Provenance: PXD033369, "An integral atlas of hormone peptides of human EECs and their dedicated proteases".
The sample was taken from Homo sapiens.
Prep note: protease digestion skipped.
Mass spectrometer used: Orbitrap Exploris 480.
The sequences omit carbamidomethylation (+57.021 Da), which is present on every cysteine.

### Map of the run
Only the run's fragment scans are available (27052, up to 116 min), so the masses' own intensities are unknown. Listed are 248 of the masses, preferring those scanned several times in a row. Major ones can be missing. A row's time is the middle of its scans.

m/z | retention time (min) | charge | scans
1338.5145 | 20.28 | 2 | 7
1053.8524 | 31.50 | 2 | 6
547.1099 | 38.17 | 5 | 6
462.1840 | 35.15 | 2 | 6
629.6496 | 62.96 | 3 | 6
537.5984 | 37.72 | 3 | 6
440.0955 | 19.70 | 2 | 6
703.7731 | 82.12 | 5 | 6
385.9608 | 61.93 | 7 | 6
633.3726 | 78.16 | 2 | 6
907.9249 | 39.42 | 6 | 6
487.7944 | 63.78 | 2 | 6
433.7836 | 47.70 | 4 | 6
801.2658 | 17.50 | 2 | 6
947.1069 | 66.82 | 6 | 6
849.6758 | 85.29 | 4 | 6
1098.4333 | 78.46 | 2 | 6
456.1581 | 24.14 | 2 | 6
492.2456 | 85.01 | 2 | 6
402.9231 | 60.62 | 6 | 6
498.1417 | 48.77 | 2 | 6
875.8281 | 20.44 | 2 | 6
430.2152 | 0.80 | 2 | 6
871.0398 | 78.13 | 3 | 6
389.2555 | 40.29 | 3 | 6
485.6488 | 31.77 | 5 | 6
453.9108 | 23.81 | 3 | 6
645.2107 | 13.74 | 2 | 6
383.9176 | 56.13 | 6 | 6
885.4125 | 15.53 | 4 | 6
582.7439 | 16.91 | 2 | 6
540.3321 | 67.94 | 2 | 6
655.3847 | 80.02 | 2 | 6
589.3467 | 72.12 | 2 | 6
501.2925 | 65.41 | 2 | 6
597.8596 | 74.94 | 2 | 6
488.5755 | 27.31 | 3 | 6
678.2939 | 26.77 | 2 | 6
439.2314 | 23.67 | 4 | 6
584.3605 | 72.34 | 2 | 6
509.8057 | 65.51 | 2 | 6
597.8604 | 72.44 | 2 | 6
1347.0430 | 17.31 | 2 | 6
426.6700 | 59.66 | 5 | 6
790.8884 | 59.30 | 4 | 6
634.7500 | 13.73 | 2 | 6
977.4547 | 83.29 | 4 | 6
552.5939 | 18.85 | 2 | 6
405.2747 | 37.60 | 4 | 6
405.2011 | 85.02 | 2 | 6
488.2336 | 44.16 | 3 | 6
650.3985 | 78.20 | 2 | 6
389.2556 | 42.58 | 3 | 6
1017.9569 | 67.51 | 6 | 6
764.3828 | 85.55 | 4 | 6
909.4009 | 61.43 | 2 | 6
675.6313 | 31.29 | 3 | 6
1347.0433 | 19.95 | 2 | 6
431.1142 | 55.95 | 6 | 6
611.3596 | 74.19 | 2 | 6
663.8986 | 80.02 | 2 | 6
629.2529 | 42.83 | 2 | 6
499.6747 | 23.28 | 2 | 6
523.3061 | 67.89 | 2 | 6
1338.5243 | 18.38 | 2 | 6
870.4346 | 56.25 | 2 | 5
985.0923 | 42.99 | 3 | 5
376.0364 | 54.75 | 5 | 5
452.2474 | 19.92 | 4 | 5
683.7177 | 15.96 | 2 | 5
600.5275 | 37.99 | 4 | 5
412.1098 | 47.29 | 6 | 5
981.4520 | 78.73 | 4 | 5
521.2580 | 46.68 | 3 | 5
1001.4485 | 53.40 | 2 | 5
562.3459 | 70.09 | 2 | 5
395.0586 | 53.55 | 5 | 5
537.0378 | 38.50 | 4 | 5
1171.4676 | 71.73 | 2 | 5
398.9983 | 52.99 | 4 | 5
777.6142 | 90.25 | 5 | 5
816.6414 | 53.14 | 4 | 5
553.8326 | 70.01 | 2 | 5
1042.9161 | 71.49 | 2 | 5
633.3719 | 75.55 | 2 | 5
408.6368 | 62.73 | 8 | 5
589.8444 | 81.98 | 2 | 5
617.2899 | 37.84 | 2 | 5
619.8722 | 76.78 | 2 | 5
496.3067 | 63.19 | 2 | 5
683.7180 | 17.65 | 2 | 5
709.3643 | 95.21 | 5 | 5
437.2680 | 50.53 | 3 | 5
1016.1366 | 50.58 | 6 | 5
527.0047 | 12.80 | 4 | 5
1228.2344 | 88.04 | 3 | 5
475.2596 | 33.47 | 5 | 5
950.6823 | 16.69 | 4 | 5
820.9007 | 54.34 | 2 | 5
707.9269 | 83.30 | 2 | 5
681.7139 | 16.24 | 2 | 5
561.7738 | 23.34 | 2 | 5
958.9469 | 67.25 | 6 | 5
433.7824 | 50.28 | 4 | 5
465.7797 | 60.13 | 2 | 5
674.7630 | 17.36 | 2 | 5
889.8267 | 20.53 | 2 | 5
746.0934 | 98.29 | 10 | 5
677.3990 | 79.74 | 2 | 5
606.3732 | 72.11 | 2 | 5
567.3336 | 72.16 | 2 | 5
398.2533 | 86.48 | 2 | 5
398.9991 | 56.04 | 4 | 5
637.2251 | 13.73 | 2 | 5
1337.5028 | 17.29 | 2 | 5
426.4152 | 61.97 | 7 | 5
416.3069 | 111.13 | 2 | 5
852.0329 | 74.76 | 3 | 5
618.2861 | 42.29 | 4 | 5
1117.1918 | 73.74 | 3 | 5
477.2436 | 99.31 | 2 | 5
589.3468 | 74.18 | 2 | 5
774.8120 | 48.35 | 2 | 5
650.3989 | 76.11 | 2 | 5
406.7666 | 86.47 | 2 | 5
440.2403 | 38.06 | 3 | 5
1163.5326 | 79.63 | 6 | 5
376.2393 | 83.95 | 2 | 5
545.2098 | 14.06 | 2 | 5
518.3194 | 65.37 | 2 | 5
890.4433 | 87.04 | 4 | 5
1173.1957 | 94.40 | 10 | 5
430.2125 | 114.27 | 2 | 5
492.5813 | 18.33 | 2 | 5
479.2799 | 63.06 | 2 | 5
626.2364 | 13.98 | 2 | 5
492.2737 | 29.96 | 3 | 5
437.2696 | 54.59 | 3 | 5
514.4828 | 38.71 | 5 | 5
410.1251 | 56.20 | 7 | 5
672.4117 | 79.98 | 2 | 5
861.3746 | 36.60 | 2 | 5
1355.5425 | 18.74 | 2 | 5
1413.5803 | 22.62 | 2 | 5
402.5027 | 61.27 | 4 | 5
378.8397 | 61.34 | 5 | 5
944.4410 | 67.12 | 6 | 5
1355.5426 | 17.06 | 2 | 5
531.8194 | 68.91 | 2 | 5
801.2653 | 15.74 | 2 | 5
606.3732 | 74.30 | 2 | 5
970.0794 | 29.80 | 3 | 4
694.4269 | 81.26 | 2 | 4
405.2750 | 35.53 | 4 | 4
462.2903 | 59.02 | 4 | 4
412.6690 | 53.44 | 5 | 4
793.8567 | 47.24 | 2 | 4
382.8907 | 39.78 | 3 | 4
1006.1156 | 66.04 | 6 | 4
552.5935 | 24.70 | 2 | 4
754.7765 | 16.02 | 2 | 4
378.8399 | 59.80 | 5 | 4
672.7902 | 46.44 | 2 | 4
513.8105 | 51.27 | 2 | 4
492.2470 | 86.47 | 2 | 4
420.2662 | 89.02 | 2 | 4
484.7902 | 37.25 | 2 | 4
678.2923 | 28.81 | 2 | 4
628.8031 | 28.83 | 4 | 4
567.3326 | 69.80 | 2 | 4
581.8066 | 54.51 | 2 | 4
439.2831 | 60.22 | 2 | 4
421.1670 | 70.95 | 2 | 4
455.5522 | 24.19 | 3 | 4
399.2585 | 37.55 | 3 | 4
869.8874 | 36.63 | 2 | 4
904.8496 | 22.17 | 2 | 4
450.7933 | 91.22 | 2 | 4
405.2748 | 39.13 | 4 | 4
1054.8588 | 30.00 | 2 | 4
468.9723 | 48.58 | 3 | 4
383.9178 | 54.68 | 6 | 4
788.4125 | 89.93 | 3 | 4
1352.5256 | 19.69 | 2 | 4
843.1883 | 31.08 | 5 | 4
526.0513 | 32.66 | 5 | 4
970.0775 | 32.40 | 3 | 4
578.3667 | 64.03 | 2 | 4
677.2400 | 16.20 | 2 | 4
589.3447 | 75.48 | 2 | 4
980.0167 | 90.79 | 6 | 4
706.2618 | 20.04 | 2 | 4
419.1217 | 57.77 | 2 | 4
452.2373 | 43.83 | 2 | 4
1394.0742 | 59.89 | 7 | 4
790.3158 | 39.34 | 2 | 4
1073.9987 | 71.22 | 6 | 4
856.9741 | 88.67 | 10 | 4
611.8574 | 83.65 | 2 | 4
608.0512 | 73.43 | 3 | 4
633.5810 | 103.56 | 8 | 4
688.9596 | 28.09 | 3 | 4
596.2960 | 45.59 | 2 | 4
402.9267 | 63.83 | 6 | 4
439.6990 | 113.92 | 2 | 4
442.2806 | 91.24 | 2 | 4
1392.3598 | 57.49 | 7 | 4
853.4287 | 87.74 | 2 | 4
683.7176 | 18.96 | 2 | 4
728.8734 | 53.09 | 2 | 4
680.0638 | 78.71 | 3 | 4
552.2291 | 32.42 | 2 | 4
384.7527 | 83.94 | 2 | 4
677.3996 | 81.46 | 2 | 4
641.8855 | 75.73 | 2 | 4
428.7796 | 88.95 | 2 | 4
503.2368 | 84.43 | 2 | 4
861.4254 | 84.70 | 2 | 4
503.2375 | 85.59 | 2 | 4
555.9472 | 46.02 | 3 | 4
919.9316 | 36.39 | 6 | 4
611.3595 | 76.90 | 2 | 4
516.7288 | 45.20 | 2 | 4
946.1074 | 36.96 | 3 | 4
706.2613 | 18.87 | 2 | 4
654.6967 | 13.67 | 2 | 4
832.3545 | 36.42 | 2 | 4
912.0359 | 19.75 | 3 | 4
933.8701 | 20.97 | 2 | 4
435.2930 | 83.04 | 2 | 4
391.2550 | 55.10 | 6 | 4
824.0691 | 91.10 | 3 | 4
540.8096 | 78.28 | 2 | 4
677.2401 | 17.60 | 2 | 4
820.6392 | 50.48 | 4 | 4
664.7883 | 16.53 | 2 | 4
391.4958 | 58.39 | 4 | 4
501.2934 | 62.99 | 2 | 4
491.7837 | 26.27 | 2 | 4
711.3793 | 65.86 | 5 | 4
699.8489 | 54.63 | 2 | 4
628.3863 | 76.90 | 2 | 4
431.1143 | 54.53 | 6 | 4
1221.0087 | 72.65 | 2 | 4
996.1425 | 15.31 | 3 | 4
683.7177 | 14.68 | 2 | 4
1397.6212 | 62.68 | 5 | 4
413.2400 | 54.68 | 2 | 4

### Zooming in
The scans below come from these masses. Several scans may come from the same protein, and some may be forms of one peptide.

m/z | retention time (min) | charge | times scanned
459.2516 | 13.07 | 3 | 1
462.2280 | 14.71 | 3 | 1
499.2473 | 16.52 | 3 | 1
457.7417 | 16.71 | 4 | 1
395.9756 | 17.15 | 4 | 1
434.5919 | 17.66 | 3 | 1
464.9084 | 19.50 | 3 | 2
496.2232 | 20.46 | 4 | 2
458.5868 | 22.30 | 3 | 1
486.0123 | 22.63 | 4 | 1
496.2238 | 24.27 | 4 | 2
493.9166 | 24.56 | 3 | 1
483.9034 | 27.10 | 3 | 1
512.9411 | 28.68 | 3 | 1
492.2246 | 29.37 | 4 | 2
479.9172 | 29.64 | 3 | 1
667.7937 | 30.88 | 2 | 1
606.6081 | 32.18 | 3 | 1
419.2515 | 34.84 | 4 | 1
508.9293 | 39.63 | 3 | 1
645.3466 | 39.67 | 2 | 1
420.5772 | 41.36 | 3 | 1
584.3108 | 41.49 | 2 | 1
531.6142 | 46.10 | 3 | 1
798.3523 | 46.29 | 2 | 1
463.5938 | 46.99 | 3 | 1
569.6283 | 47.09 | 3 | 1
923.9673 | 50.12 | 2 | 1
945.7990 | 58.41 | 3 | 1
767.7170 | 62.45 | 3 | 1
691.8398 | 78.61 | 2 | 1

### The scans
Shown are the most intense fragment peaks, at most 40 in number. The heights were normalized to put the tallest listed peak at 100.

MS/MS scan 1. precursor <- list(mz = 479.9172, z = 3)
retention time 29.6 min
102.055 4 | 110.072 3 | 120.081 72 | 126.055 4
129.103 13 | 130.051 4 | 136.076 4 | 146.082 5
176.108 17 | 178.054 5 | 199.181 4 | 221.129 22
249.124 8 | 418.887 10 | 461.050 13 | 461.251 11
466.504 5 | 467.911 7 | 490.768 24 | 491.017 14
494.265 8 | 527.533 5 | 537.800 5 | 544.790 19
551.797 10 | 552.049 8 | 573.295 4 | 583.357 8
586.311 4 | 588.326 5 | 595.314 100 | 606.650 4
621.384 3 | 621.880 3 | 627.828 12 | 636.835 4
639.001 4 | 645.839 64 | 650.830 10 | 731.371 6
Matches:
1. FTTTAEREIVRD [very likely]
Source protein: Actin, cytoplasmic 2 (ACTG1, P63261) (or a close relative)
Annotated peaks:
ion	m/z
imm. E	102.055
imm. F	120.081
a2+	221.129
b2+	249.124
y8++	494.265
y9++	544.790
y10-H2O++	586.311
y10++	595.314
y11-H2O++	636.835
y11++	645.839

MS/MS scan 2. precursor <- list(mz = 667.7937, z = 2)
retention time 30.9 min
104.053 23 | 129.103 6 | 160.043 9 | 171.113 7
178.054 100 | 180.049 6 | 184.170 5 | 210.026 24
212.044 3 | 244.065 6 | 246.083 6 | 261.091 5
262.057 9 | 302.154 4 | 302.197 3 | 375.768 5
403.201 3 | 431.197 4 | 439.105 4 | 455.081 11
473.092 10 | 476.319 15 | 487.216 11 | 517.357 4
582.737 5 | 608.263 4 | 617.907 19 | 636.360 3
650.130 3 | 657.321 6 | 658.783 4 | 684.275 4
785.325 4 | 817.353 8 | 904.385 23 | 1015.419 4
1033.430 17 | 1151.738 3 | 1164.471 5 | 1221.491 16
Matches:
1. LGMESCGIHETT [near certain]
Source protein: Actin, cytoplasmic 2 (ACTG1, P63261) (or a close relative)
Annotated peaks:
ion	m/z
imm. M	104.053
b2+	171.113
b3+	302.154
a4+	403.201
b4+	431.197
y4+	487.216
y10++	582.737
b11++	608.263
y6+	657.321
parent-H2O++	658.783
y7+	817.353
y8+	904.385
y9-H2O+	1015.419
y9+	1033.430
y10+	1164.471
y11+	1221.491

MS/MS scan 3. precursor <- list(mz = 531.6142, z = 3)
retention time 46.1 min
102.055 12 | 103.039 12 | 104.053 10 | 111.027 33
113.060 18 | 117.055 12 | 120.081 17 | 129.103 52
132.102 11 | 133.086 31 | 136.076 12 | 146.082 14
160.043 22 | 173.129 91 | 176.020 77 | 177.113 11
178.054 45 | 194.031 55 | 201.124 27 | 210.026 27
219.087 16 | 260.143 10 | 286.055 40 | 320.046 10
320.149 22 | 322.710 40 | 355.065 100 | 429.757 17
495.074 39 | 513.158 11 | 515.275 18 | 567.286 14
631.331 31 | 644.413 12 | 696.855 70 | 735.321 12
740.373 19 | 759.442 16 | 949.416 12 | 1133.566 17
Matches:
1. SIMKCDVDIRKDL [near certain]
Source protein: Actin, cytoplasmic 2 (ACTG1, P63261) (or a close relative)
Annotated peaks:
ion	m/z
imm. M	104.053
y1+	132.102
a2+	173.129
b2+	201.124
y5++	322.710
y7++	429.757
y9++	567.286
y10++	631.331
y5+	644.413
y11++	696.855
b6+	735.321
y6+	759.442
b8+	949.416
y9+	1133.566

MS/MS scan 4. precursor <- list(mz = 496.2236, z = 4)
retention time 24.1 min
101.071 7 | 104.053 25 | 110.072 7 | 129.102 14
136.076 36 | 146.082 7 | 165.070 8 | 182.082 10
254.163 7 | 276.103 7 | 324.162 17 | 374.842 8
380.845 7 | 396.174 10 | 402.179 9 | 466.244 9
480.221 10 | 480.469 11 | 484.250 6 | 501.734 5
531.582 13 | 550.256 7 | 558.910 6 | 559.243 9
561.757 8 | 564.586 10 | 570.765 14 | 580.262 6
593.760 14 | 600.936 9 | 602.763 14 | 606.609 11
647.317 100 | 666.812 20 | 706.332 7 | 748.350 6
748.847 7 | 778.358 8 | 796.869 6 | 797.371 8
Matches:
1. M[Oxidation]QNPYSRHSSMPRPDY [near certain]
Source protein: Mucin-13 (MUC13, Q9H3R2)
Annotated peaks:
ion	m/z
imm. Q	101.071
imm. M	104.053
imm. H	110.072
imm. Y	136.076
y1+	182.082
int(PR)	254.163
b2+	276.103
y5++	324.162
b10+++	402.179
int(PRPD)	466.244
parent-CH4SO++++	480.221
parent-CH4SO++++ isotope	480.469
y13+++	531.582
b9++	559.243
b10-H2O++	593.760
b15+++	600.936
b10++	602.763
y5+	647.317
y11++	666.812
y12++	748.350
y12++ isotope	748.847
y6+	778.358
y13++	796.869
y13++ isotope	797.371

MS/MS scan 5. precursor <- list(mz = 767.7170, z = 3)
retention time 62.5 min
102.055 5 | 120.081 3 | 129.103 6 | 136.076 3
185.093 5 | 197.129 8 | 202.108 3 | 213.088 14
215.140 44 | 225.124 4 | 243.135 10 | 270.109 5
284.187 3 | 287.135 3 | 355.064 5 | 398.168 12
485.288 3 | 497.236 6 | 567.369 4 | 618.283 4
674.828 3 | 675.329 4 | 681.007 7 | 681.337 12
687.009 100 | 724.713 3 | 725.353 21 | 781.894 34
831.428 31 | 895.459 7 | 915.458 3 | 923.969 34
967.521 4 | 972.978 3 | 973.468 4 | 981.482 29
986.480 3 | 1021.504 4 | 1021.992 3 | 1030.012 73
Matches:
1. ELPDGQVITIGNERFRCPEA [very likely]
Source protein: Actin, cytoplasmic 2 (ACTG1, P63261) (or a close relative)
Annotated peaks:
ion	m/z
a1+	102.055
imm. F	120.081
int(PD-CO)	185.093
int(PD)	213.088
a2+	215.140
b2-H2O+	225.124
b2+	243.135
int(PDG)	270.109
int(PDGQ)	398.168
int(PDGQV)	497.236
y10++	618.283
y11++	674.828
y11++ isotope	675.329
y18+++	687.009
y12++	725.353
y13++	781.894
y14++	831.428
y15++	895.459
y16-NH3++	915.458
y16++	923.969
y17-NH3++	972.978
y17++	981.482
y18-NH3++	1021.504
y18++	1030.012

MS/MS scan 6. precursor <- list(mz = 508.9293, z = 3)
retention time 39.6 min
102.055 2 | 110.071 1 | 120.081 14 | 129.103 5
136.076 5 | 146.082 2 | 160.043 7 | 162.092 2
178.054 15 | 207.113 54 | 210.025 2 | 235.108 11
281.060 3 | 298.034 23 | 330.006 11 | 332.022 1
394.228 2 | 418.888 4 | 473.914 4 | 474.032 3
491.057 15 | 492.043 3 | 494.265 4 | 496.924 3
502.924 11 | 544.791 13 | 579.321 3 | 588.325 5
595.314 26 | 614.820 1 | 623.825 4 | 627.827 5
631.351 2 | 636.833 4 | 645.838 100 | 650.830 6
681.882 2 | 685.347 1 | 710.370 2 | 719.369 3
Relative to scan 1, the neutral mass is about 87.04 Da heavier. The peaks in common include scan 1's y8++, y9++, y10++ and y11++.
Matches:
1. SFTTTAEREIVRD [near certain]
Source protein: Actin, cytoplasmic 2 (ACTG1, P63261) (or a close relative)
Annotated peaks:
ion	m/z
imm. E	102.055
imm. F	120.081
a2+	207.113
b2+	235.108
y6++	394.228
y8++	494.265
parent-H2O+++	502.924
y9++	544.791
y10++	595.314
y11-H2O++	636.833
y11++	645.838
y12-H2O++	710.370
y12++	719.369

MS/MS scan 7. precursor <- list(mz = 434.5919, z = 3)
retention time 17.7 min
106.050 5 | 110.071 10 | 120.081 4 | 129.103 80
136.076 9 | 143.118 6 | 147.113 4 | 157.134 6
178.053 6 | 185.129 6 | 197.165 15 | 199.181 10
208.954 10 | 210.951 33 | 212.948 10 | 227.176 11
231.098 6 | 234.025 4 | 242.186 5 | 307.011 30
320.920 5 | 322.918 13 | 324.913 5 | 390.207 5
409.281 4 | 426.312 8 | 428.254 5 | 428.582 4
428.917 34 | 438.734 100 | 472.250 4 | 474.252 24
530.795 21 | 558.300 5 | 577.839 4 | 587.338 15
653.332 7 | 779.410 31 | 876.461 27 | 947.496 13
Matches:
1. KIIAPPERKYS [near certain]
Source protein: Actin, cytoplasmic 2 (ACTG1, P63261) (or a close relative)
Annotated peaks:
ion	m/z
y1+	106.050
imm. Y	136.076
int(IA-CO)	157.134
int(IA)	185.129
int(II-CO)	199.181
int(II)	227.176
b2+	242.186
y6++	390.207
b4-NH3+	409.281
b4+	426.312
parent-NH3+++	428.917
y7++	438.734
y8++	474.252
y9++	530.795
y10++	587.338
y6+	779.410
y7+	876.461
y8+	947.496

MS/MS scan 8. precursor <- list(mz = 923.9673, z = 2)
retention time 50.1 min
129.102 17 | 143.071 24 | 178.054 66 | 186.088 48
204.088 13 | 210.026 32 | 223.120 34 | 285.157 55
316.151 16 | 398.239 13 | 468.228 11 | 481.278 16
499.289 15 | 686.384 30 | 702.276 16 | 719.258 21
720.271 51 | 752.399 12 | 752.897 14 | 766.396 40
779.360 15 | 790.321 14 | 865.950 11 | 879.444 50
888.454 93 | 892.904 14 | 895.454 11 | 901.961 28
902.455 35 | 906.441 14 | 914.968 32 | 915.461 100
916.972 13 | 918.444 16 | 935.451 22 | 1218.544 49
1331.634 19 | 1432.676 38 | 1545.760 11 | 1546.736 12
Matches:
1. GQVITIGNERFRCPEA [near certain]
Source protein: Actin, cytoplasmic 2 (ACTG1, P63261) (or a close relative)
Annotated peaks:
ion	m/z
b2+	186.088
b3+	285.157
y3+	316.151
b4+	398.239
b5-H2O+	481.278
b5+	499.289
b12++	686.384
b13++	766.396
y6+	779.360
b15++	879.444
y15++	895.454
parent-H2O++	914.968
parent-NH3++	915.461
y7+	935.451
y10-NH3+	1218.544
y12-NH3+	1432.676
y13-NH3+	1545.760

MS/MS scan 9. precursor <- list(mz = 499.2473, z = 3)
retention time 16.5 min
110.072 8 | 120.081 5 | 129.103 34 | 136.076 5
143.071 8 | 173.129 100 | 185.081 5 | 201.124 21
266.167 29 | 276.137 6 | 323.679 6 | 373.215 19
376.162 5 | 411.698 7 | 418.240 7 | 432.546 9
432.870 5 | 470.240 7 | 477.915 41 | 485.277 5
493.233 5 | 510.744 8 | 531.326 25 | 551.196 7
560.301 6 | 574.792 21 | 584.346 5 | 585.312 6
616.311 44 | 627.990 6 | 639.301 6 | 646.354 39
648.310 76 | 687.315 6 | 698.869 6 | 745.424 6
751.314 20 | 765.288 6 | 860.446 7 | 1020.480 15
Matches:
1. SIM[Oxidation]KCDVDIRKD [near certain]
Source protein: Actin, cytoplasmic 2 (ACTG1, P63261) (or a close relative)
Annotated peaks:
ion	m/z
a2+	173.129
b2+	201.124
y4++	266.167
int(M[Oxidation]K)	276.137
y5++	323.679
y6++	373.215
b6++	376.162
y3+	418.240
y11+++	470.240
parent-CH4SO+++	477.915
y8++	510.744
y4+	531.326
int(M[Oxidation]KCD)	551.196
y9++	574.792
y10-CH4SO++	616.311
y10-H2O++	639.301
y5+	646.354
y10++	648.310
b6-CH4SO+	687.315
y6+	745.424
b6+	751.314
y7+	860.446
y8+	1020.480

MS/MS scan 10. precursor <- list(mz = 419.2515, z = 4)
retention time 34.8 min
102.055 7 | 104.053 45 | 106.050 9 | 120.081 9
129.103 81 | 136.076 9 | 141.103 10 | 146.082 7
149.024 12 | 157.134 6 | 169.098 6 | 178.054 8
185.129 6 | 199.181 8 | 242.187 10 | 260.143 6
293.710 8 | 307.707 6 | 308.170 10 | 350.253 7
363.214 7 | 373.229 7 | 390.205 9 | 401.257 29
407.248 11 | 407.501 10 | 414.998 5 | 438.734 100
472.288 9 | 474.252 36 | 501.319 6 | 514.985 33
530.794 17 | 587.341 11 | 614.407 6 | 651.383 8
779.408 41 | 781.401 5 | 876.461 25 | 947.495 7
Against scan 7, this peptide measures about 372.22 Da heavier. Recurring here: that scan's y6+, y6++, y7+, y7++, y8+, y8++, y9++ and y10++. Shifted by that mass: that scan's b2+ to 614.407 (b5+ here).
Matches:
1. MKIKIIAPPERKYS [near certain]
Source protein: Actin, cytoplasmic 2 (ACTG1, P63261) (or a close relative)
Annotated peaks:
ion	m/z
imm. E	102.055
imm. M	104.053
y1+	106.050
imm. Y	136.076
int(AP-CO)	141.103
int(IA-CO)	157.134
int(AP)	169.098
int(IA)	185.129
int(KI)	242.187
b2+	260.143
b5++	307.707
b3+	373.229
y6++	390.205
parent-NH3++++	414.998
y7++	438.734
y12+++	472.288
y8++	474.252
b4+	501.319
y13+++	514.985
y9++	530.794
y10++	587.341
b5+	614.407
y11++	651.383
y6+	779.408
y7+	876.461
y8+	947.495

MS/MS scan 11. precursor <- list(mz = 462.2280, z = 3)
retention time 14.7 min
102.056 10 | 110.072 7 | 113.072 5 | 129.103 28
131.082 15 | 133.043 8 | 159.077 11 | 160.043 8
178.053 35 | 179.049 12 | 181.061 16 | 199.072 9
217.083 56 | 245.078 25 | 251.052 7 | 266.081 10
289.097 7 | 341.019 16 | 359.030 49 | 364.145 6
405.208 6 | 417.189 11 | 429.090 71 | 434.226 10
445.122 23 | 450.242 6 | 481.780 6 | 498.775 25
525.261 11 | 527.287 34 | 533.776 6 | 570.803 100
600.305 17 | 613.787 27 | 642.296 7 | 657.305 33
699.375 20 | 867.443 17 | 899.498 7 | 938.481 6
Matches:
1. DESGPSIVHRKC [near certain]
Source protein: Actin, cytoplasmic 2 (ACTG1, P63261) (or a close relative)
Annotated peaks:
ion	m/z
imm. E	102.056
imm. H	110.072
imm. C(cam)	133.043
y1+	179.049
a2+	217.083
b2+	245.078
y8++	498.775
y9++	527.287
y10++	570.803
y4+	600.305
y5+	699.375
y7+	899.498

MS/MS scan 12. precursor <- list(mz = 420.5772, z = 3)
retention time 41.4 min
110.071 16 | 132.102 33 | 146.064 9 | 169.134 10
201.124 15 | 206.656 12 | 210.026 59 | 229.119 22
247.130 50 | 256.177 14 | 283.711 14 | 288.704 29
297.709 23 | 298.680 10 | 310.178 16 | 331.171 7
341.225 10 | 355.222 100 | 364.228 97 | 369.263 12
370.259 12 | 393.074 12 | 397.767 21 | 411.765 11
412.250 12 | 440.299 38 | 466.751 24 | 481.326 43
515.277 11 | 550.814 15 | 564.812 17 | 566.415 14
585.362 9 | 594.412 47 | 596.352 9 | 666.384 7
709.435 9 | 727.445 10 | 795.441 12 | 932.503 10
Matches:
1. LRVAPEEHPVL [near certain]
Source protein: Actin, cytoplasmic 2 (ACTG1, P63261) (or a close relative)
Annotated peaks:
ion	m/z
imm. H	110.071
y1+	132.102
b3+	369.263
b4+	440.299
b8++	466.751
b9++	515.277
b10++	564.812
b6+	666.384
b7+	795.441
b8+	932.503

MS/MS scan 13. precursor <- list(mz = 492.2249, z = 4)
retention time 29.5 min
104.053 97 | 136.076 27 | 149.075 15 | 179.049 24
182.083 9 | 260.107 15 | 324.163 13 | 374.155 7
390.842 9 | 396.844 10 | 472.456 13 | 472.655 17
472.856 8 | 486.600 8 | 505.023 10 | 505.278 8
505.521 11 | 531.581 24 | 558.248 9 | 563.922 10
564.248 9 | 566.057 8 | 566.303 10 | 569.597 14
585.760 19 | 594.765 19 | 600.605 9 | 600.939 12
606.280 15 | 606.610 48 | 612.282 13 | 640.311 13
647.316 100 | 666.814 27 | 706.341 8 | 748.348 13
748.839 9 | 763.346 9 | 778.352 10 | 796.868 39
Against scan 4, this peptide measures about 15.99 Da lighter. The peaks in common include that scan's y1+, y5+, y5++, y6+, y11++, y12++, y13++ and y13+++. Shifted by that mass, divided by the ion's charge: scan 4's b2+ to 260.107, b10++ to 594.765, b10+++ to 396.844.
Matches:
1. MQNPYSRHSSMPRPDY [near certain]
Source protein: Mucin-13 (MUC13, Q9H3R2)
Annotated peaks:
ion	m/z
imm. M	104.053
imm. Y	136.076
y1+	182.083
b2+	260.107
y5++	324.163
b3+	374.155
b10+++	396.844
y13+++	531.581
y14+++	569.597
b10-H2O++	585.760
b10++	594.765
y15+++	612.282
y5+	647.316
y11++	666.814
y12++	748.348
y6+	778.352
y13++	796.868

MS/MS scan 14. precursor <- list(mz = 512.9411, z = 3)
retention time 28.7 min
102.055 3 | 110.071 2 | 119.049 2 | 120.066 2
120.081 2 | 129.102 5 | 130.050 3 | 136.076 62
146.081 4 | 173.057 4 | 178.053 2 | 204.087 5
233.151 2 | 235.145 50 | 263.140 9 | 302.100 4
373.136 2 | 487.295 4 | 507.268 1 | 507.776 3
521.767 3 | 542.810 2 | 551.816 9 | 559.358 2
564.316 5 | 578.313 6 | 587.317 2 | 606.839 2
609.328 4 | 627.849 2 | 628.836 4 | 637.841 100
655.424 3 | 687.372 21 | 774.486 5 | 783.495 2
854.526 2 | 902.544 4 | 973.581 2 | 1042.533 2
Matches:
1. YVGDEAQSKRGILT [near certain]
Source protein: Actin, cytoplasmic 2 (ACTG1, P63261) (or a close relative)
Annotated peaks:
ion	m/z
y1-H2O+	102.055
y1+	120.066
imm. Y	136.076
int(GD)	173.057
y2+	233.151
a2+	235.145
b2+	263.140
int(GDE)	302.100
int(GDEA)	373.136
y9++	487.295
parent-NH3+++	507.268
y10-H2O++	542.810
y10++	551.816
y5+	559.358
y11++	609.328
y12-H2O++	628.836
y12++	637.841
y13++	687.372
y7+	774.486
y8+	902.544
y9+	973.581

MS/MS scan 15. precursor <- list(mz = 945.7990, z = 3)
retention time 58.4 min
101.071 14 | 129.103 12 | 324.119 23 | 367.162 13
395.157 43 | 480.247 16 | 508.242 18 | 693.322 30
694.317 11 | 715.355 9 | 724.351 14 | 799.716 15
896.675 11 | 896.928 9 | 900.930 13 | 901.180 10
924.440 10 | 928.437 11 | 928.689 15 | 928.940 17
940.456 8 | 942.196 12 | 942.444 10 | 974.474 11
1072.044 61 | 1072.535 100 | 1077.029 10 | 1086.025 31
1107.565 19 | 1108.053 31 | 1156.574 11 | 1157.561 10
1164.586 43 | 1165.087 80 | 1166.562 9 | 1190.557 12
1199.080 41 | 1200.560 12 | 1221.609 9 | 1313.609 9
Matches:
1. [Gln->pyro-Glu]-QPDAINAPVTCCYNFTNRKISVQR [toss-up]
Source protein: C-C motif chemokine 2 (CCL2, P13500), if the peptide is right
Annotated peaks:
ion	m/z
imm. Q	101.071
b3+	324.119
a4+	367.162
b4+	395.157
a5+	480.247
b5+	508.242
b7+	693.322
y17++	1072.044
y18++	1107.565
y19++	1164.586
y19++ isotope	1165.087

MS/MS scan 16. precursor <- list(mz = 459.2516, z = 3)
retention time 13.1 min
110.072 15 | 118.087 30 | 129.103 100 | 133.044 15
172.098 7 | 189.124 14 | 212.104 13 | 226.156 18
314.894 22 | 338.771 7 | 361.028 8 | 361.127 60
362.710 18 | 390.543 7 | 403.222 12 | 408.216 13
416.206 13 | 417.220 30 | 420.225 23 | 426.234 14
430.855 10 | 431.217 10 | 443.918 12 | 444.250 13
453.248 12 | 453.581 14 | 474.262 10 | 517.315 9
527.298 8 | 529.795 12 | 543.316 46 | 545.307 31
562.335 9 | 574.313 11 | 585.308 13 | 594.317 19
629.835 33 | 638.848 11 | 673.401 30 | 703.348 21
Matches:
1. RITSSKCPKEAV [near certain]
Source protein: C-C motif chemokine 2 (CCL2, P13500)
Annotated peaks:
ion	m/z
y1+	118.087
imm. C(cam)	133.044
y2+	189.124
int(PK)	226.156
b7-H2O++	408.216
b7++	417.220
int(PKEA)	426.234
parent-H2O+++	453.248
parent-NH3+++	453.581
a5+	517.315
b5-H2O+	527.298
b9++	529.795
y5+	543.316
b5+	545.307
b10-H2O++	585.308
b10++	594.317
b11++	629.835
b6+	673.401
y6+	703.348

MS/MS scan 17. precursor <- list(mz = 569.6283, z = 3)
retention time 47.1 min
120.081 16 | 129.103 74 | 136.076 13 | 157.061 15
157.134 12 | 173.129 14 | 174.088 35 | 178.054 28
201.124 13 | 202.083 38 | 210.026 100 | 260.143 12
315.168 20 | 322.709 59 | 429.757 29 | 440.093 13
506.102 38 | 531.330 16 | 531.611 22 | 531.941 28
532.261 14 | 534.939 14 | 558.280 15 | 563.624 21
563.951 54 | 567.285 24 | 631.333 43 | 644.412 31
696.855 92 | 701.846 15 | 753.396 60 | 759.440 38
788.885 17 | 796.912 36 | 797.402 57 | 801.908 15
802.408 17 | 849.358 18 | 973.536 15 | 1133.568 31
Against scan 3, the neutral mass is about 114.04 Da heavier. Recurring here: scan 3's y5+, y5++, y6+, y7++, y9+, y9++, y10++ and y11++. Moved by the same mass: that scan's b2+ to 315.168 (b3+ here), b6+ to 849.358 (b7+ here).
Matches:
1. NSIMKCDVDIRKDL [near certain]
Source protein: Actin, cytoplasmic 2 (ACTG1, P63261) (or a close relative)
Annotated peaks:
ion	m/z
int(SI-CO)	173.129
a2+	174.088
int(SI)	201.124
b2+	202.083
int(MK)	260.143
b3+	315.168
y5++	322.709
y7++	429.757
y4+	531.330
y13+++	531.611
y13+++ isotope	531.941
y9-H2O++	558.280
parent-H2O+++	563.624
parent-NH3+++	563.951
y9++	567.285
y10++	631.333
y5+	644.412
y11++	696.855
y12++	753.396
y6+	759.440
y13++	796.912
b7+	849.358
y8+	973.536
y9+	1133.568

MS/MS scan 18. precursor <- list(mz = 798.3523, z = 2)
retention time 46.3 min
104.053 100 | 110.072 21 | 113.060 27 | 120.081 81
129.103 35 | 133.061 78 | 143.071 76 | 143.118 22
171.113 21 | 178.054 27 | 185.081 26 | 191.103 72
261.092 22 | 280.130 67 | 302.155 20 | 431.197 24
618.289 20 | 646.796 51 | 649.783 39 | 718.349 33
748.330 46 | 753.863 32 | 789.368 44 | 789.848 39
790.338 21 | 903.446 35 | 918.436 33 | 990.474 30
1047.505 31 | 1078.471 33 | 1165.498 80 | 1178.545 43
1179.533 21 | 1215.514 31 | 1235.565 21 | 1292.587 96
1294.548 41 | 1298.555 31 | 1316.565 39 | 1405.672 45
Compared with scan 2, this peptide measures about 261.12 Da heavier. The peaks in common include scan 2's b2+, b3+ and b4+. Shifted by that mass: that scan's y4+ to 748.330 (y6+ here), y6+ to 918.436 (y8+ here), y7+ to 1078.471 (y9+ here), y8+ to 1165.498 (y10+ here), y9+ to 1294.548 (y11+ here).
Matches:
1. LGMESCGIHETTFN [near certain]
Source protein: Actin, cytoplasmic 2 (ACTG1, P63261) (or a close relative)
Annotated peaks:
ion	m/z
imm. M	104.053
imm. H	110.072
imm. F	120.081
y1+	133.061
a2+	143.118
b2+	171.113
int(ME)	261.092
y2+	280.130
b3+	302.155
b4+	431.197
b12-H2O++	649.783
y6+	748.330
y8+	918.436
y9+	1078.471
y10+	1165.498
b11+	1215.514
y11+	1294.548
b12-H2O+	1298.555
b12+	1316.565

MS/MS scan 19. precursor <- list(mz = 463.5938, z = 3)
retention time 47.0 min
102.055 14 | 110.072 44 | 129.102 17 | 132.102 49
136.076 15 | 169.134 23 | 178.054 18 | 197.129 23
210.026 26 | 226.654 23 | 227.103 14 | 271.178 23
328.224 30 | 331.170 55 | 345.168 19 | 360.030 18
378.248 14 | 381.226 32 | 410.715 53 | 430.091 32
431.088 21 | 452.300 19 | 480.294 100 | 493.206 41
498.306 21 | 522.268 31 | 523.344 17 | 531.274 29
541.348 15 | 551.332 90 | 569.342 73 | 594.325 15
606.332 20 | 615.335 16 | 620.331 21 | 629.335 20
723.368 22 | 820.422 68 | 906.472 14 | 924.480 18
Against scan 12, the neutral mass is about 129.05 Da heavier. Recurring here: that scan's y1+. Shifted by that mass, divided by the ion's charge: that scan's b3+ to 498.306 (b4+ here), b4+ to 569.342 (b5+ here), b7+ to 924.480 (b8+ here), b8++ to 531.274 (b9++ here), b10++ to 629.335 (b11++ here).
Matches:
1. ELRVAPEEHPVL [very likely]
Source protein: Actin, cytoplasmic 2 (ACTG1, P63261) (or a close relative)
Annotated peaks:
ion	m/z
a1+	102.055
imm. H	110.072
y1+	132.102
int(PV-CO)	169.134
int(PV)	197.129
int(PE)	227.103
y3+	328.224
b3-H2O+	381.226
y7++	410.715
b4-H2O+	480.294
int(PEEH)	493.206
b4+	498.306
b9-H2O++	522.268
b9++	531.274
a5+	541.348
b5-H2O+	551.332
b5+	569.342
y5+	594.325
b11-H2O++	620.331
b11++	629.335
y6+	723.368
y7+	820.422
b8-H2O+	906.472
b8+	924.480

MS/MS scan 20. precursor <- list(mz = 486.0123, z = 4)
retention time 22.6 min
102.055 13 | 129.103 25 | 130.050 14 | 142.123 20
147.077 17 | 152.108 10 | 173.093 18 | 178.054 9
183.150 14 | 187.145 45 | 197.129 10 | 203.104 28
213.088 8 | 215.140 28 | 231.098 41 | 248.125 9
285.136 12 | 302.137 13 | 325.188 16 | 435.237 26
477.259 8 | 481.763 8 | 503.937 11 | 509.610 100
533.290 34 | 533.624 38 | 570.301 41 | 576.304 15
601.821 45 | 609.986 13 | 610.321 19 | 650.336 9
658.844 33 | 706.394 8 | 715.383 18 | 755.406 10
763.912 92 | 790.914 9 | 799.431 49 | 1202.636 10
Matches:
1. LTEAPLNPKANREKMTQ [near certain]
Source protein: Actin, cytoplasmic 2 (ACTG1, P63261) (or a close relative)
Annotated peaks:
ion	m/z
imm. E	102.055
y1-NH3+	130.050
y1+	147.077
a2+	187.145
b2-H2O+	197.129
b2+	215.140
y2-NH3+	231.098
y2+	248.125
int(TEA)	302.137
int(PLN)	325.188
y12+++	477.259
y13+++	509.610
y14+++	533.290
y14+++ isotope	533.624
y15+++	576.304
y10++	601.821
y16+++	609.986
y16+++ isotope	610.321
y11-NH3++	650.336
y11++	658.844
y12++	715.383
y13++	763.912
y14-NH3++	790.914
y14++	799.431
y10+	1202.636

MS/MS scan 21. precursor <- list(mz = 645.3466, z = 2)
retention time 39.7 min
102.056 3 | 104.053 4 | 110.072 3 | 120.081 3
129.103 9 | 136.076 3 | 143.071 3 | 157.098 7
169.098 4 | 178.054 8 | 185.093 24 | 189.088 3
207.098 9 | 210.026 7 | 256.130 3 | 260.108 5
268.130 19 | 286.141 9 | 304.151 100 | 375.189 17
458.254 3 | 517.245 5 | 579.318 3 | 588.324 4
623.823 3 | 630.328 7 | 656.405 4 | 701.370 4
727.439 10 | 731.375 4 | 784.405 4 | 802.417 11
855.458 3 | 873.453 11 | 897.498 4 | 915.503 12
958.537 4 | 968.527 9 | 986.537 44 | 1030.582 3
Matches:
1. MQKEITALAPST [near certain]
Source protein: Actin, cytoplasmic 2 (ACTG1, P63261) (or a close relative)
Annotated peaks:
ion	m/z
y1-H2O+	102.056
imm. M	104.053
int(PS-CO)	157.098
int(AP)	169.098
int(PS)	185.093
y2-H2O+	189.088
y2+	207.098
int(APS)	256.130
b2+	260.108
y3-H2O+	286.141
y3+	304.151
y4+	375.189
b8++	458.254
b4+	517.245
b5+	630.328
b6+	731.375
b7-H2O+	784.405
b7+	802.417
b8-H2O+	897.498
b8+	915.503
a9+	958.537
b9-H2O+	968.527
b9+	986.537
y10+	1030.582

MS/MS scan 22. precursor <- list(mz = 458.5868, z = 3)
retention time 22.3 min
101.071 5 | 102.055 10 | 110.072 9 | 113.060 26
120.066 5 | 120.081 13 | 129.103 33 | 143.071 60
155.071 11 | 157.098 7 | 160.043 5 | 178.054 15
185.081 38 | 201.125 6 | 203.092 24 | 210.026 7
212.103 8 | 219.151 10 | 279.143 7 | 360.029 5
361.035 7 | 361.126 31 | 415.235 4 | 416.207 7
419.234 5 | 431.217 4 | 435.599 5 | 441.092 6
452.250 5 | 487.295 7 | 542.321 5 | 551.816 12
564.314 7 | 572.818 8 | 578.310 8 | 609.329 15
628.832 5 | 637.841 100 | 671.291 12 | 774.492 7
Against scan 14, the neutral mass is about 163.06 Da lighter. Recurring here: scan 14's y1+, y7+, y9++, y10++, y11++ and y12++.
Matches:
1. VGDEAQSKRGILT [near certain]
Source protein: Actin, cytoplasmic 2 (ACTG1, P63261) (or a close relative)
Annotated peaks:
ion	m/z
imm. Q	101.071
y1-H2O+	102.055
y1+	120.066
a2+	129.103
b2+	157.098
int(AQSK)	415.235
y9++	487.295
y10++	551.816
y11++	609.329
y12-H2O++	628.832
y12++	637.841
y7+	774.492

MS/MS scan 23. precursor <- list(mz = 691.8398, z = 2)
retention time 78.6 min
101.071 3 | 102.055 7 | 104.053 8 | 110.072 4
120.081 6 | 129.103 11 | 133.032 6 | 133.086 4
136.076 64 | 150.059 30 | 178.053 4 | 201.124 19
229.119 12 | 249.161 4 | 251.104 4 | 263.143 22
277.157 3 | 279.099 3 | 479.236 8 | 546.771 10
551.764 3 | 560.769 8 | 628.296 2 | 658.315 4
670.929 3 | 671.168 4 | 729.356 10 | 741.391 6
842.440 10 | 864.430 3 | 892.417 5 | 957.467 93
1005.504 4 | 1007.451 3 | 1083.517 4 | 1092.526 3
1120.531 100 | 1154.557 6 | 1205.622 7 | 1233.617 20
Matches:
1. DLAGRDLTDYLM [near certain]
Source protein: Actin, cytoplasmic 2 (ACTG1, P63261) (or a close relative)
Annotated peaks:
ion	m/z
imm. M	104.053
imm. Y	136.076
y1+	150.059
a2+	201.124
b2+	229.119
int(YL-CO)	249.161
int(DY-CO)	251.104
y2+	263.143
int(YL)	277.157
int(DY)	279.099
b9++	479.236
b10-H2O++	551.764
b10++	560.769
b7+	741.391
b8+	842.440
b9+	957.467
y9+	1083.517
b10+	1120.531
y10+	1154.557
a11+	1205.622
b11+	1233.617

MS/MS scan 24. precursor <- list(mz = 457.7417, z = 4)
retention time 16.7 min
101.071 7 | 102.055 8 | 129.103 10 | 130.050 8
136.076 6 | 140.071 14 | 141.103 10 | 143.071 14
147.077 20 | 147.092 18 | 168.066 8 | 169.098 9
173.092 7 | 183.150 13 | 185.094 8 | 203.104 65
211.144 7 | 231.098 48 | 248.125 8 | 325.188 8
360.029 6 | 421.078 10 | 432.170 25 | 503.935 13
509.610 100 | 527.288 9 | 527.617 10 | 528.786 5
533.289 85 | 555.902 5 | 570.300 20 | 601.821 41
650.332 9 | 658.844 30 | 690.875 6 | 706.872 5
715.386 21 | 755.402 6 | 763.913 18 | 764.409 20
Against scan 20, the neutral mass is about 113.08 Da lighter. Shared peaks include that scan's y1+, y2+, y10++, y11++, y12++, y13++, y13+++ and y14+++.
Matches:
1. TEAPLNPKANREKMTQ [very likely]
Source protein: Actin, cytoplasmic 2 (ACTG1, P63261) (or a close relative)
Annotated peaks:
ion	m/z
imm. Q	101.071
imm. E	102.055
y1-NH3+	130.050
int(AP-CO)	141.103
y1+	147.077
int(AP)	169.098
int(PL-CO)	183.150
a2+	203.104
int(PL)	211.144
b2+	231.098
y2+	248.125
int(PLN)	325.188
y13+++	509.610
b14+++	527.617
y14+++	533.289
y10++	601.821
y11-NH3++	650.332
y11++	658.844
y12-NH3++	706.872
y12++	715.386
y13-NH3++	755.402
y13++	763.913
y13++ isotope	764.409

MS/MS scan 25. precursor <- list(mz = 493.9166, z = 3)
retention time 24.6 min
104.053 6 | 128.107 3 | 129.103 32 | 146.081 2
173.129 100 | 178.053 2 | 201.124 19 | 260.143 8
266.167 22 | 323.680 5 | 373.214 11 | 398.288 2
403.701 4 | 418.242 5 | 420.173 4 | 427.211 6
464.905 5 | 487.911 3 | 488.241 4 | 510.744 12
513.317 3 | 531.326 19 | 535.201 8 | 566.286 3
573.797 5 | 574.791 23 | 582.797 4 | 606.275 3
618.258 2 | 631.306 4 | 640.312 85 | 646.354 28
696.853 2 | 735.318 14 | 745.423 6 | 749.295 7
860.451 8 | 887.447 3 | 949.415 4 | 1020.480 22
Against scan 9, this peptide measures about 15.99 Da lighter. The peaks in common include that scan's y5+, y5++, y6+, y6++, y7+, y8+, y8++ and y9++. Shifted by that mass, divided by the ion's charge: that scan's b6+ to 735.318, y10++ to 640.312, y11+++ to 464.905.
Matches:
1. SIMKCDVDIRKD [near certain]
Source protein: Actin, cytoplasmic 2 (ACTG1, P63261) (or a close relative)
Annotated peaks:
ion	m/z
imm. M	104.053
a2+	173.129
b2+	201.124
int(MK)	260.143
y4++	266.167
y5++	323.680
y6++	373.214
int(IRK)	398.288
y3+	418.242
int(MKC)	420.173
y10+++	427.211
y11+++	464.905
parent-H2O+++	487.911
parent-NH3+++	488.241
y8++	510.744
y4-H2O+	513.317
y4+	531.326
int(MKCD)	535.201
y9++	574.791
y10-H2O++	631.306
y10++	640.312
y5+	646.354
y11++	696.853
b6+	735.318
y6+	745.423
y7+	860.451
b8+	949.415
y8+	1020.480

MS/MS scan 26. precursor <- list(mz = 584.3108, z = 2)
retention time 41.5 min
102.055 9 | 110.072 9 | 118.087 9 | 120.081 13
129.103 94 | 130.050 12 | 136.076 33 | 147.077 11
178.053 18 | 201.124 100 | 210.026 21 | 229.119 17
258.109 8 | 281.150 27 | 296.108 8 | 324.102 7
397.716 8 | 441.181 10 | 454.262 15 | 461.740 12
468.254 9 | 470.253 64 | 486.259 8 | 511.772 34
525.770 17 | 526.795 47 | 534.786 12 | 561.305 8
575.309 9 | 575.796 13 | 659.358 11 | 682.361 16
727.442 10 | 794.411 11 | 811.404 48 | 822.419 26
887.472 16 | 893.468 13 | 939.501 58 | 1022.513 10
Matches:
1. DIKEKLCYV [near certain]
Source protein: Actin, cytoplasmic 2 (ACTG1, P63261) (or a close relative)
Annotated peaks:
ion	m/z
imm. E	102.055
y1+	118.087
imm. Y	136.076
a2+	201.124
b2+	229.119
y2+	281.150
int(CY-CO)	296.108
int(CY)	324.102
y3+	441.181
y7-NH3++	461.740
y7++	470.253
b4+	486.259
b8++	525.770
y8++	526.795
parent-H2O++	575.309
parent-NH3++	575.796
y5+	682.361
b6+	727.442
y6+	811.404
b7+	887.472
y7+	939.501

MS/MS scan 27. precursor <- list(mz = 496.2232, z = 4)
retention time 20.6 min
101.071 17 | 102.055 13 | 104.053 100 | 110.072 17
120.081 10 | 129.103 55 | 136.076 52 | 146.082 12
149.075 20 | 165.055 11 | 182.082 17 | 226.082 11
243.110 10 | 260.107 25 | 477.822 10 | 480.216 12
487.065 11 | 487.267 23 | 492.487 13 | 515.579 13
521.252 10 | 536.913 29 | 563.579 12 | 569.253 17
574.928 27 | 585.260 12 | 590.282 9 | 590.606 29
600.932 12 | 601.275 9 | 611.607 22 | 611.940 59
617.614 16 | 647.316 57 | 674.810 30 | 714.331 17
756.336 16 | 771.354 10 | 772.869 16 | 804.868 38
The same precursor as scan 4, but 4 min earlier. A modification may sit on another residue here, which would move the fragments between the two sites. Recurring here: scan 4's b15+++, y1+ and y5+.
Matches:
1. MQNPYSRHSSM[Oxidation]PRPDY [very likely]
Source protein: Mucin-13 (MUC13, Q9H3R2)
Annotated peaks:
ion	m/z
imm. Q	101.071
imm. M	104.053
imm. H	110.072
imm. Y	136.076
y1+	182.082
int(QN)	243.110
b2+	260.107
y13+++	536.913
y14+++	574.928
b15+++	600.932
y15+++	617.614
y5+	647.316
y11++	674.810
y12++	756.336
y13-CH4SO++	772.869
y13++	804.868

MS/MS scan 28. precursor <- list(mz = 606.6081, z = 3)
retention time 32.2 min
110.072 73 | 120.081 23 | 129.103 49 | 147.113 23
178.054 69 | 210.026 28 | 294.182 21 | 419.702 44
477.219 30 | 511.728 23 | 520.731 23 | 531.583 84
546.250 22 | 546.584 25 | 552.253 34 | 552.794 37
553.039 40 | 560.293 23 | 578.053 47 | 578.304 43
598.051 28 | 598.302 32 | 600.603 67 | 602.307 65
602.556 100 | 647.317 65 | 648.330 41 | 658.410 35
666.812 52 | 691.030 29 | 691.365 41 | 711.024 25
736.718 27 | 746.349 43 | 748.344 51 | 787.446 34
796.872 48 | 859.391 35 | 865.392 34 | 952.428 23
Against scan 13, this peptide measures about 148.07 Da lighter. Recurring here: that scan's y5+, y11++, y12++, y13++ and y13+++. Moved by the same mass, divided by the ion's charge: that scan's b10++ to 520.731 (b9++ here).
Matches:
1. [Gln->pyro-Glu]-QNPYSRHSSMPRPDY [near certain]
Source protein: Mucin-13 (MUC13, Q9H3R2)
Annotated peaks:
ion	m/z
imm. H	110.072
b8++	477.219
b9-H2O++	511.728
b9++	520.731
y13+++	531.583
parent-H2O+++	600.603
y5+	647.317
y11++	666.812
y12++	748.344
y13++	796.872
y7+	865.392
y8+	952.428

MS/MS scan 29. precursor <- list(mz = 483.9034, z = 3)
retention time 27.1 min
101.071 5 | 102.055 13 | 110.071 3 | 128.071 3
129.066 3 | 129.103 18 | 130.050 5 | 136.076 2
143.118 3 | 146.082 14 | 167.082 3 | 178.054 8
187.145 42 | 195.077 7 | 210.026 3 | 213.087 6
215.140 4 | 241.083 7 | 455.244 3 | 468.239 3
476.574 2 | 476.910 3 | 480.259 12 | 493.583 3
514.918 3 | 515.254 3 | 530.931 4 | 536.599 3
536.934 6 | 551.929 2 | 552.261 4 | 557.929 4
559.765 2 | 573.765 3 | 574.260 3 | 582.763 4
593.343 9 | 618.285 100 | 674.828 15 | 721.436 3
Matches:
1. TIGNERFRCPEA [very likely]
Source protein: Actin, cytoplasmic 2 (ACTG1, P63261) (or a close relative)
Annotated peaks:
ion	m/z
imm. E	102.055
a2+	187.145
b2+	215.140
b5+	515.254
y10++	618.285
y11++	674.828

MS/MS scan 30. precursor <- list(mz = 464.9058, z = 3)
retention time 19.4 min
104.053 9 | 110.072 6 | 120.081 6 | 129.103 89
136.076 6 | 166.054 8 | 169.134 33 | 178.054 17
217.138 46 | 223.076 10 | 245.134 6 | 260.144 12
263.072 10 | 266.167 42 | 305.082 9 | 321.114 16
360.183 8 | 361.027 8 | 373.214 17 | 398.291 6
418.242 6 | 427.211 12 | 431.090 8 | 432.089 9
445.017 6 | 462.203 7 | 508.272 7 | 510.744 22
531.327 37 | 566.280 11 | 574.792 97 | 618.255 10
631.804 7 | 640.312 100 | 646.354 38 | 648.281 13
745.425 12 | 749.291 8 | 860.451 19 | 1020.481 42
Relative to scan 25, the neutral mass is about 87.03 Da lighter. Recurring here: scan 25's y6+, y6++, y7+, y8+, y8++, y9++, y10++ and y10+++. Shifted by that mass: that scan's b6+ to 648.281 (b5+ here).
Matches:
1. IMKCDVDIRKD [near certain]
Source protein: Actin, cytoplasmic 2 (ACTG1, P63261) (or a close relative)
Annotated peaks:
ion	m/z
imm. M	104.053
a2+	217.138
b2+	245.134
int(MK)	260.144
y4++	266.167
y6++	373.214
int(IRK)	398.291
y3+	418.242
y10+++	427.211
y8++	510.744
y4+	531.327
y9++	574.792
y10-NH3++	631.804
y10++	640.312
y5+	646.354
b5+	648.281
y6+	745.425
y7+	860.451
y8+	1020.481

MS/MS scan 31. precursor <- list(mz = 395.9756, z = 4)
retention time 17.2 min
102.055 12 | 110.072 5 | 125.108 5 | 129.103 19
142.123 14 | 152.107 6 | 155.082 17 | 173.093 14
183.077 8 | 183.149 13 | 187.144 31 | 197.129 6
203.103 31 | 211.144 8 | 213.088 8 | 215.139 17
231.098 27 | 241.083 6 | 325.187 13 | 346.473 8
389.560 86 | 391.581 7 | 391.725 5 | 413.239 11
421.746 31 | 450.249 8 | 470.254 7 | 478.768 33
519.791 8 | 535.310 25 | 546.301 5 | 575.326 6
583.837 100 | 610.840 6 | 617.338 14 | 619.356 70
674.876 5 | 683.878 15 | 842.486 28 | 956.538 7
Relative to scan 20, the neutral mass is about 360.15 Da lighter. Shared peaks include scan 20's b2+. Shifted by that mass, divided by the ion's charge: scan 20's y10+ to 842.486 (y7+ here), y10++ to 421.746 (y7++ here), y11++ to 478.768 (y8++ here), y12++ to 535.310 (y9++ here), y13++ to 583.837 (y10++ here).
Matches:
1. LTEAPLNPKANREK [near certain]
Source protein: Actin, cytoplasmic 2 (ACTG1, P63261) (or a close relative)
Annotated peaks:
ion	m/z
imm. E	102.055
y1-H2O+	129.103
int(PL-CO)	183.149
a2+	187.144
b2-H2O+	197.129
int(TE-CO)	203.103
int(PL)	211.144
int(TE-H2O)	213.088
b2+	215.139
int(TE)	231.098
int(PLN)	325.187
y10+++	389.560
y11+++	413.239
y7++	421.746
y8-NH3++	470.254
y8++	478.768
y9++	535.310
y4+	546.301
y10++	583.837
y11-NH3++	610.840
y5+	617.338
y11++	619.356
y12-H2O++	674.876
y12++	683.878
y7+	842.486
y8+	956.538

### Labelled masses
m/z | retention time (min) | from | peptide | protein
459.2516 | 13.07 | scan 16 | RITSSKCPKEAV | CCL2
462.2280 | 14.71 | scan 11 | DESGPSIVHRKC | ACTG1 (or a close relative)
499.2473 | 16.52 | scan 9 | SIM[Oxidation]KCDVDIRKD | ACTG1 (or a close relative)
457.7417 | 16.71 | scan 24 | TEAPLNPKANREKMTQ | ACTG1 (or a close relative)
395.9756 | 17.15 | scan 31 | LTEAPLNPKANREK | ACTG1 (or a close relative)
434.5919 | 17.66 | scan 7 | KIIAPPERKYS | ACTG1 (or a close relative)
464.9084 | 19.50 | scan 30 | IMKCDVDIRKD | ACTG1 (or a close relative)
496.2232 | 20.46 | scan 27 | MQNPYSRHSSM[Oxidation]PRPDY | MUC13
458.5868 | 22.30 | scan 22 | VGDEAQSKRGILT | ACTG1 (or a close relative)
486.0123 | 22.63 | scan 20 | LTEAPLNPKANREKMTQ | ACTG1 (or a close relative)
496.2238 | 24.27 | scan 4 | M[Oxidation]QNPYSRHSSMPRPDY | MUC13
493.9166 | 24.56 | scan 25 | SIMKCDVDIRKD | ACTG1 (or a close relative)
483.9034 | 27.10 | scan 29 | TIGNERFRCPEA | ACTG1 (or a close relative)
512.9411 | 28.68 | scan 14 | YVGDEAQSKRGILT | ACTG1 (or a close relative)
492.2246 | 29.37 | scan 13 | MQNPYSRHSSMPRPDY | MUC13
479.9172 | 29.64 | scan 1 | FTTTAEREIVRD | ACTG1 (or a close relative)
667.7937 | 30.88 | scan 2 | LGMESCGIHETT | ACTG1 (or a close relative)
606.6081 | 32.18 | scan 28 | [Gln->pyro-Glu]-QNPYSRHSSMPRPDY | MUC13
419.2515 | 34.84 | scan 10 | MKIKIIAPPERKYS | ACTG1 (or a close relative)
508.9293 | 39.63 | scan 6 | SFTTTAEREIVRD | ACTG1 (or a close relative)
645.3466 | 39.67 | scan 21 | MQKEITALAPST | ACTG1 (or a close relative)
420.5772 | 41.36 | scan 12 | LRVAPEEHPVL | ACTG1 (or a close relative)
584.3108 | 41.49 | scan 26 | DIKEKLCYV | ACTG1 (or a close relative)
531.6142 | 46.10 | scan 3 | SIMKCDVDIRKDL | ACTG1 (or a close relative)
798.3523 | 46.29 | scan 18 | LGMESCGIHETTFN | ACTG1 (or a close relative)
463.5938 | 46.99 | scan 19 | ELRVAPEEHPVL | ACTG1 (or a close relative)
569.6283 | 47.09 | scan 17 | NSIMKCDVDIRKDL | ACTG1 (or a close relative)
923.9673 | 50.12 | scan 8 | GQVITIGNERFRCPEA | ACTG1 (or a close relative)
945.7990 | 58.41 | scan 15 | [Gln->pyro-Glu]-QPDAINAPVTCCYNFTNRKISVQR (uncertain) | CCL2, if the peptide is right
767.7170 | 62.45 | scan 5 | ELPDGQVITIGNERFRCPEA | ACTG1 (or a close relative)
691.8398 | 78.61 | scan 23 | DLAGRDLTDYLM | ACTG1 (or a close relative)

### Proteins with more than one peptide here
- Scans 1, 2, 3, 5, 6, 7, 8, 9, 10, 11, 12, 14, 17, 18, 19, 20, 21, 22, 23, 24, 25, 26, 29, 30 and 31: 24 peptides of Actin, cytoplasmic 2 (ACTG1, P63261). These scans cover residues 53-66, 93-121, 179-190, 199-219, 241-260, 267-293, 313-338 and 363-374 of its 375 residues. Each could also come from a close relative.
- Scans 4, 13, 27 and 28: 2 peptides of Mucin-13 (MUC13, Q9H3R2). These scans cover residues 497-512 of its 512 residues.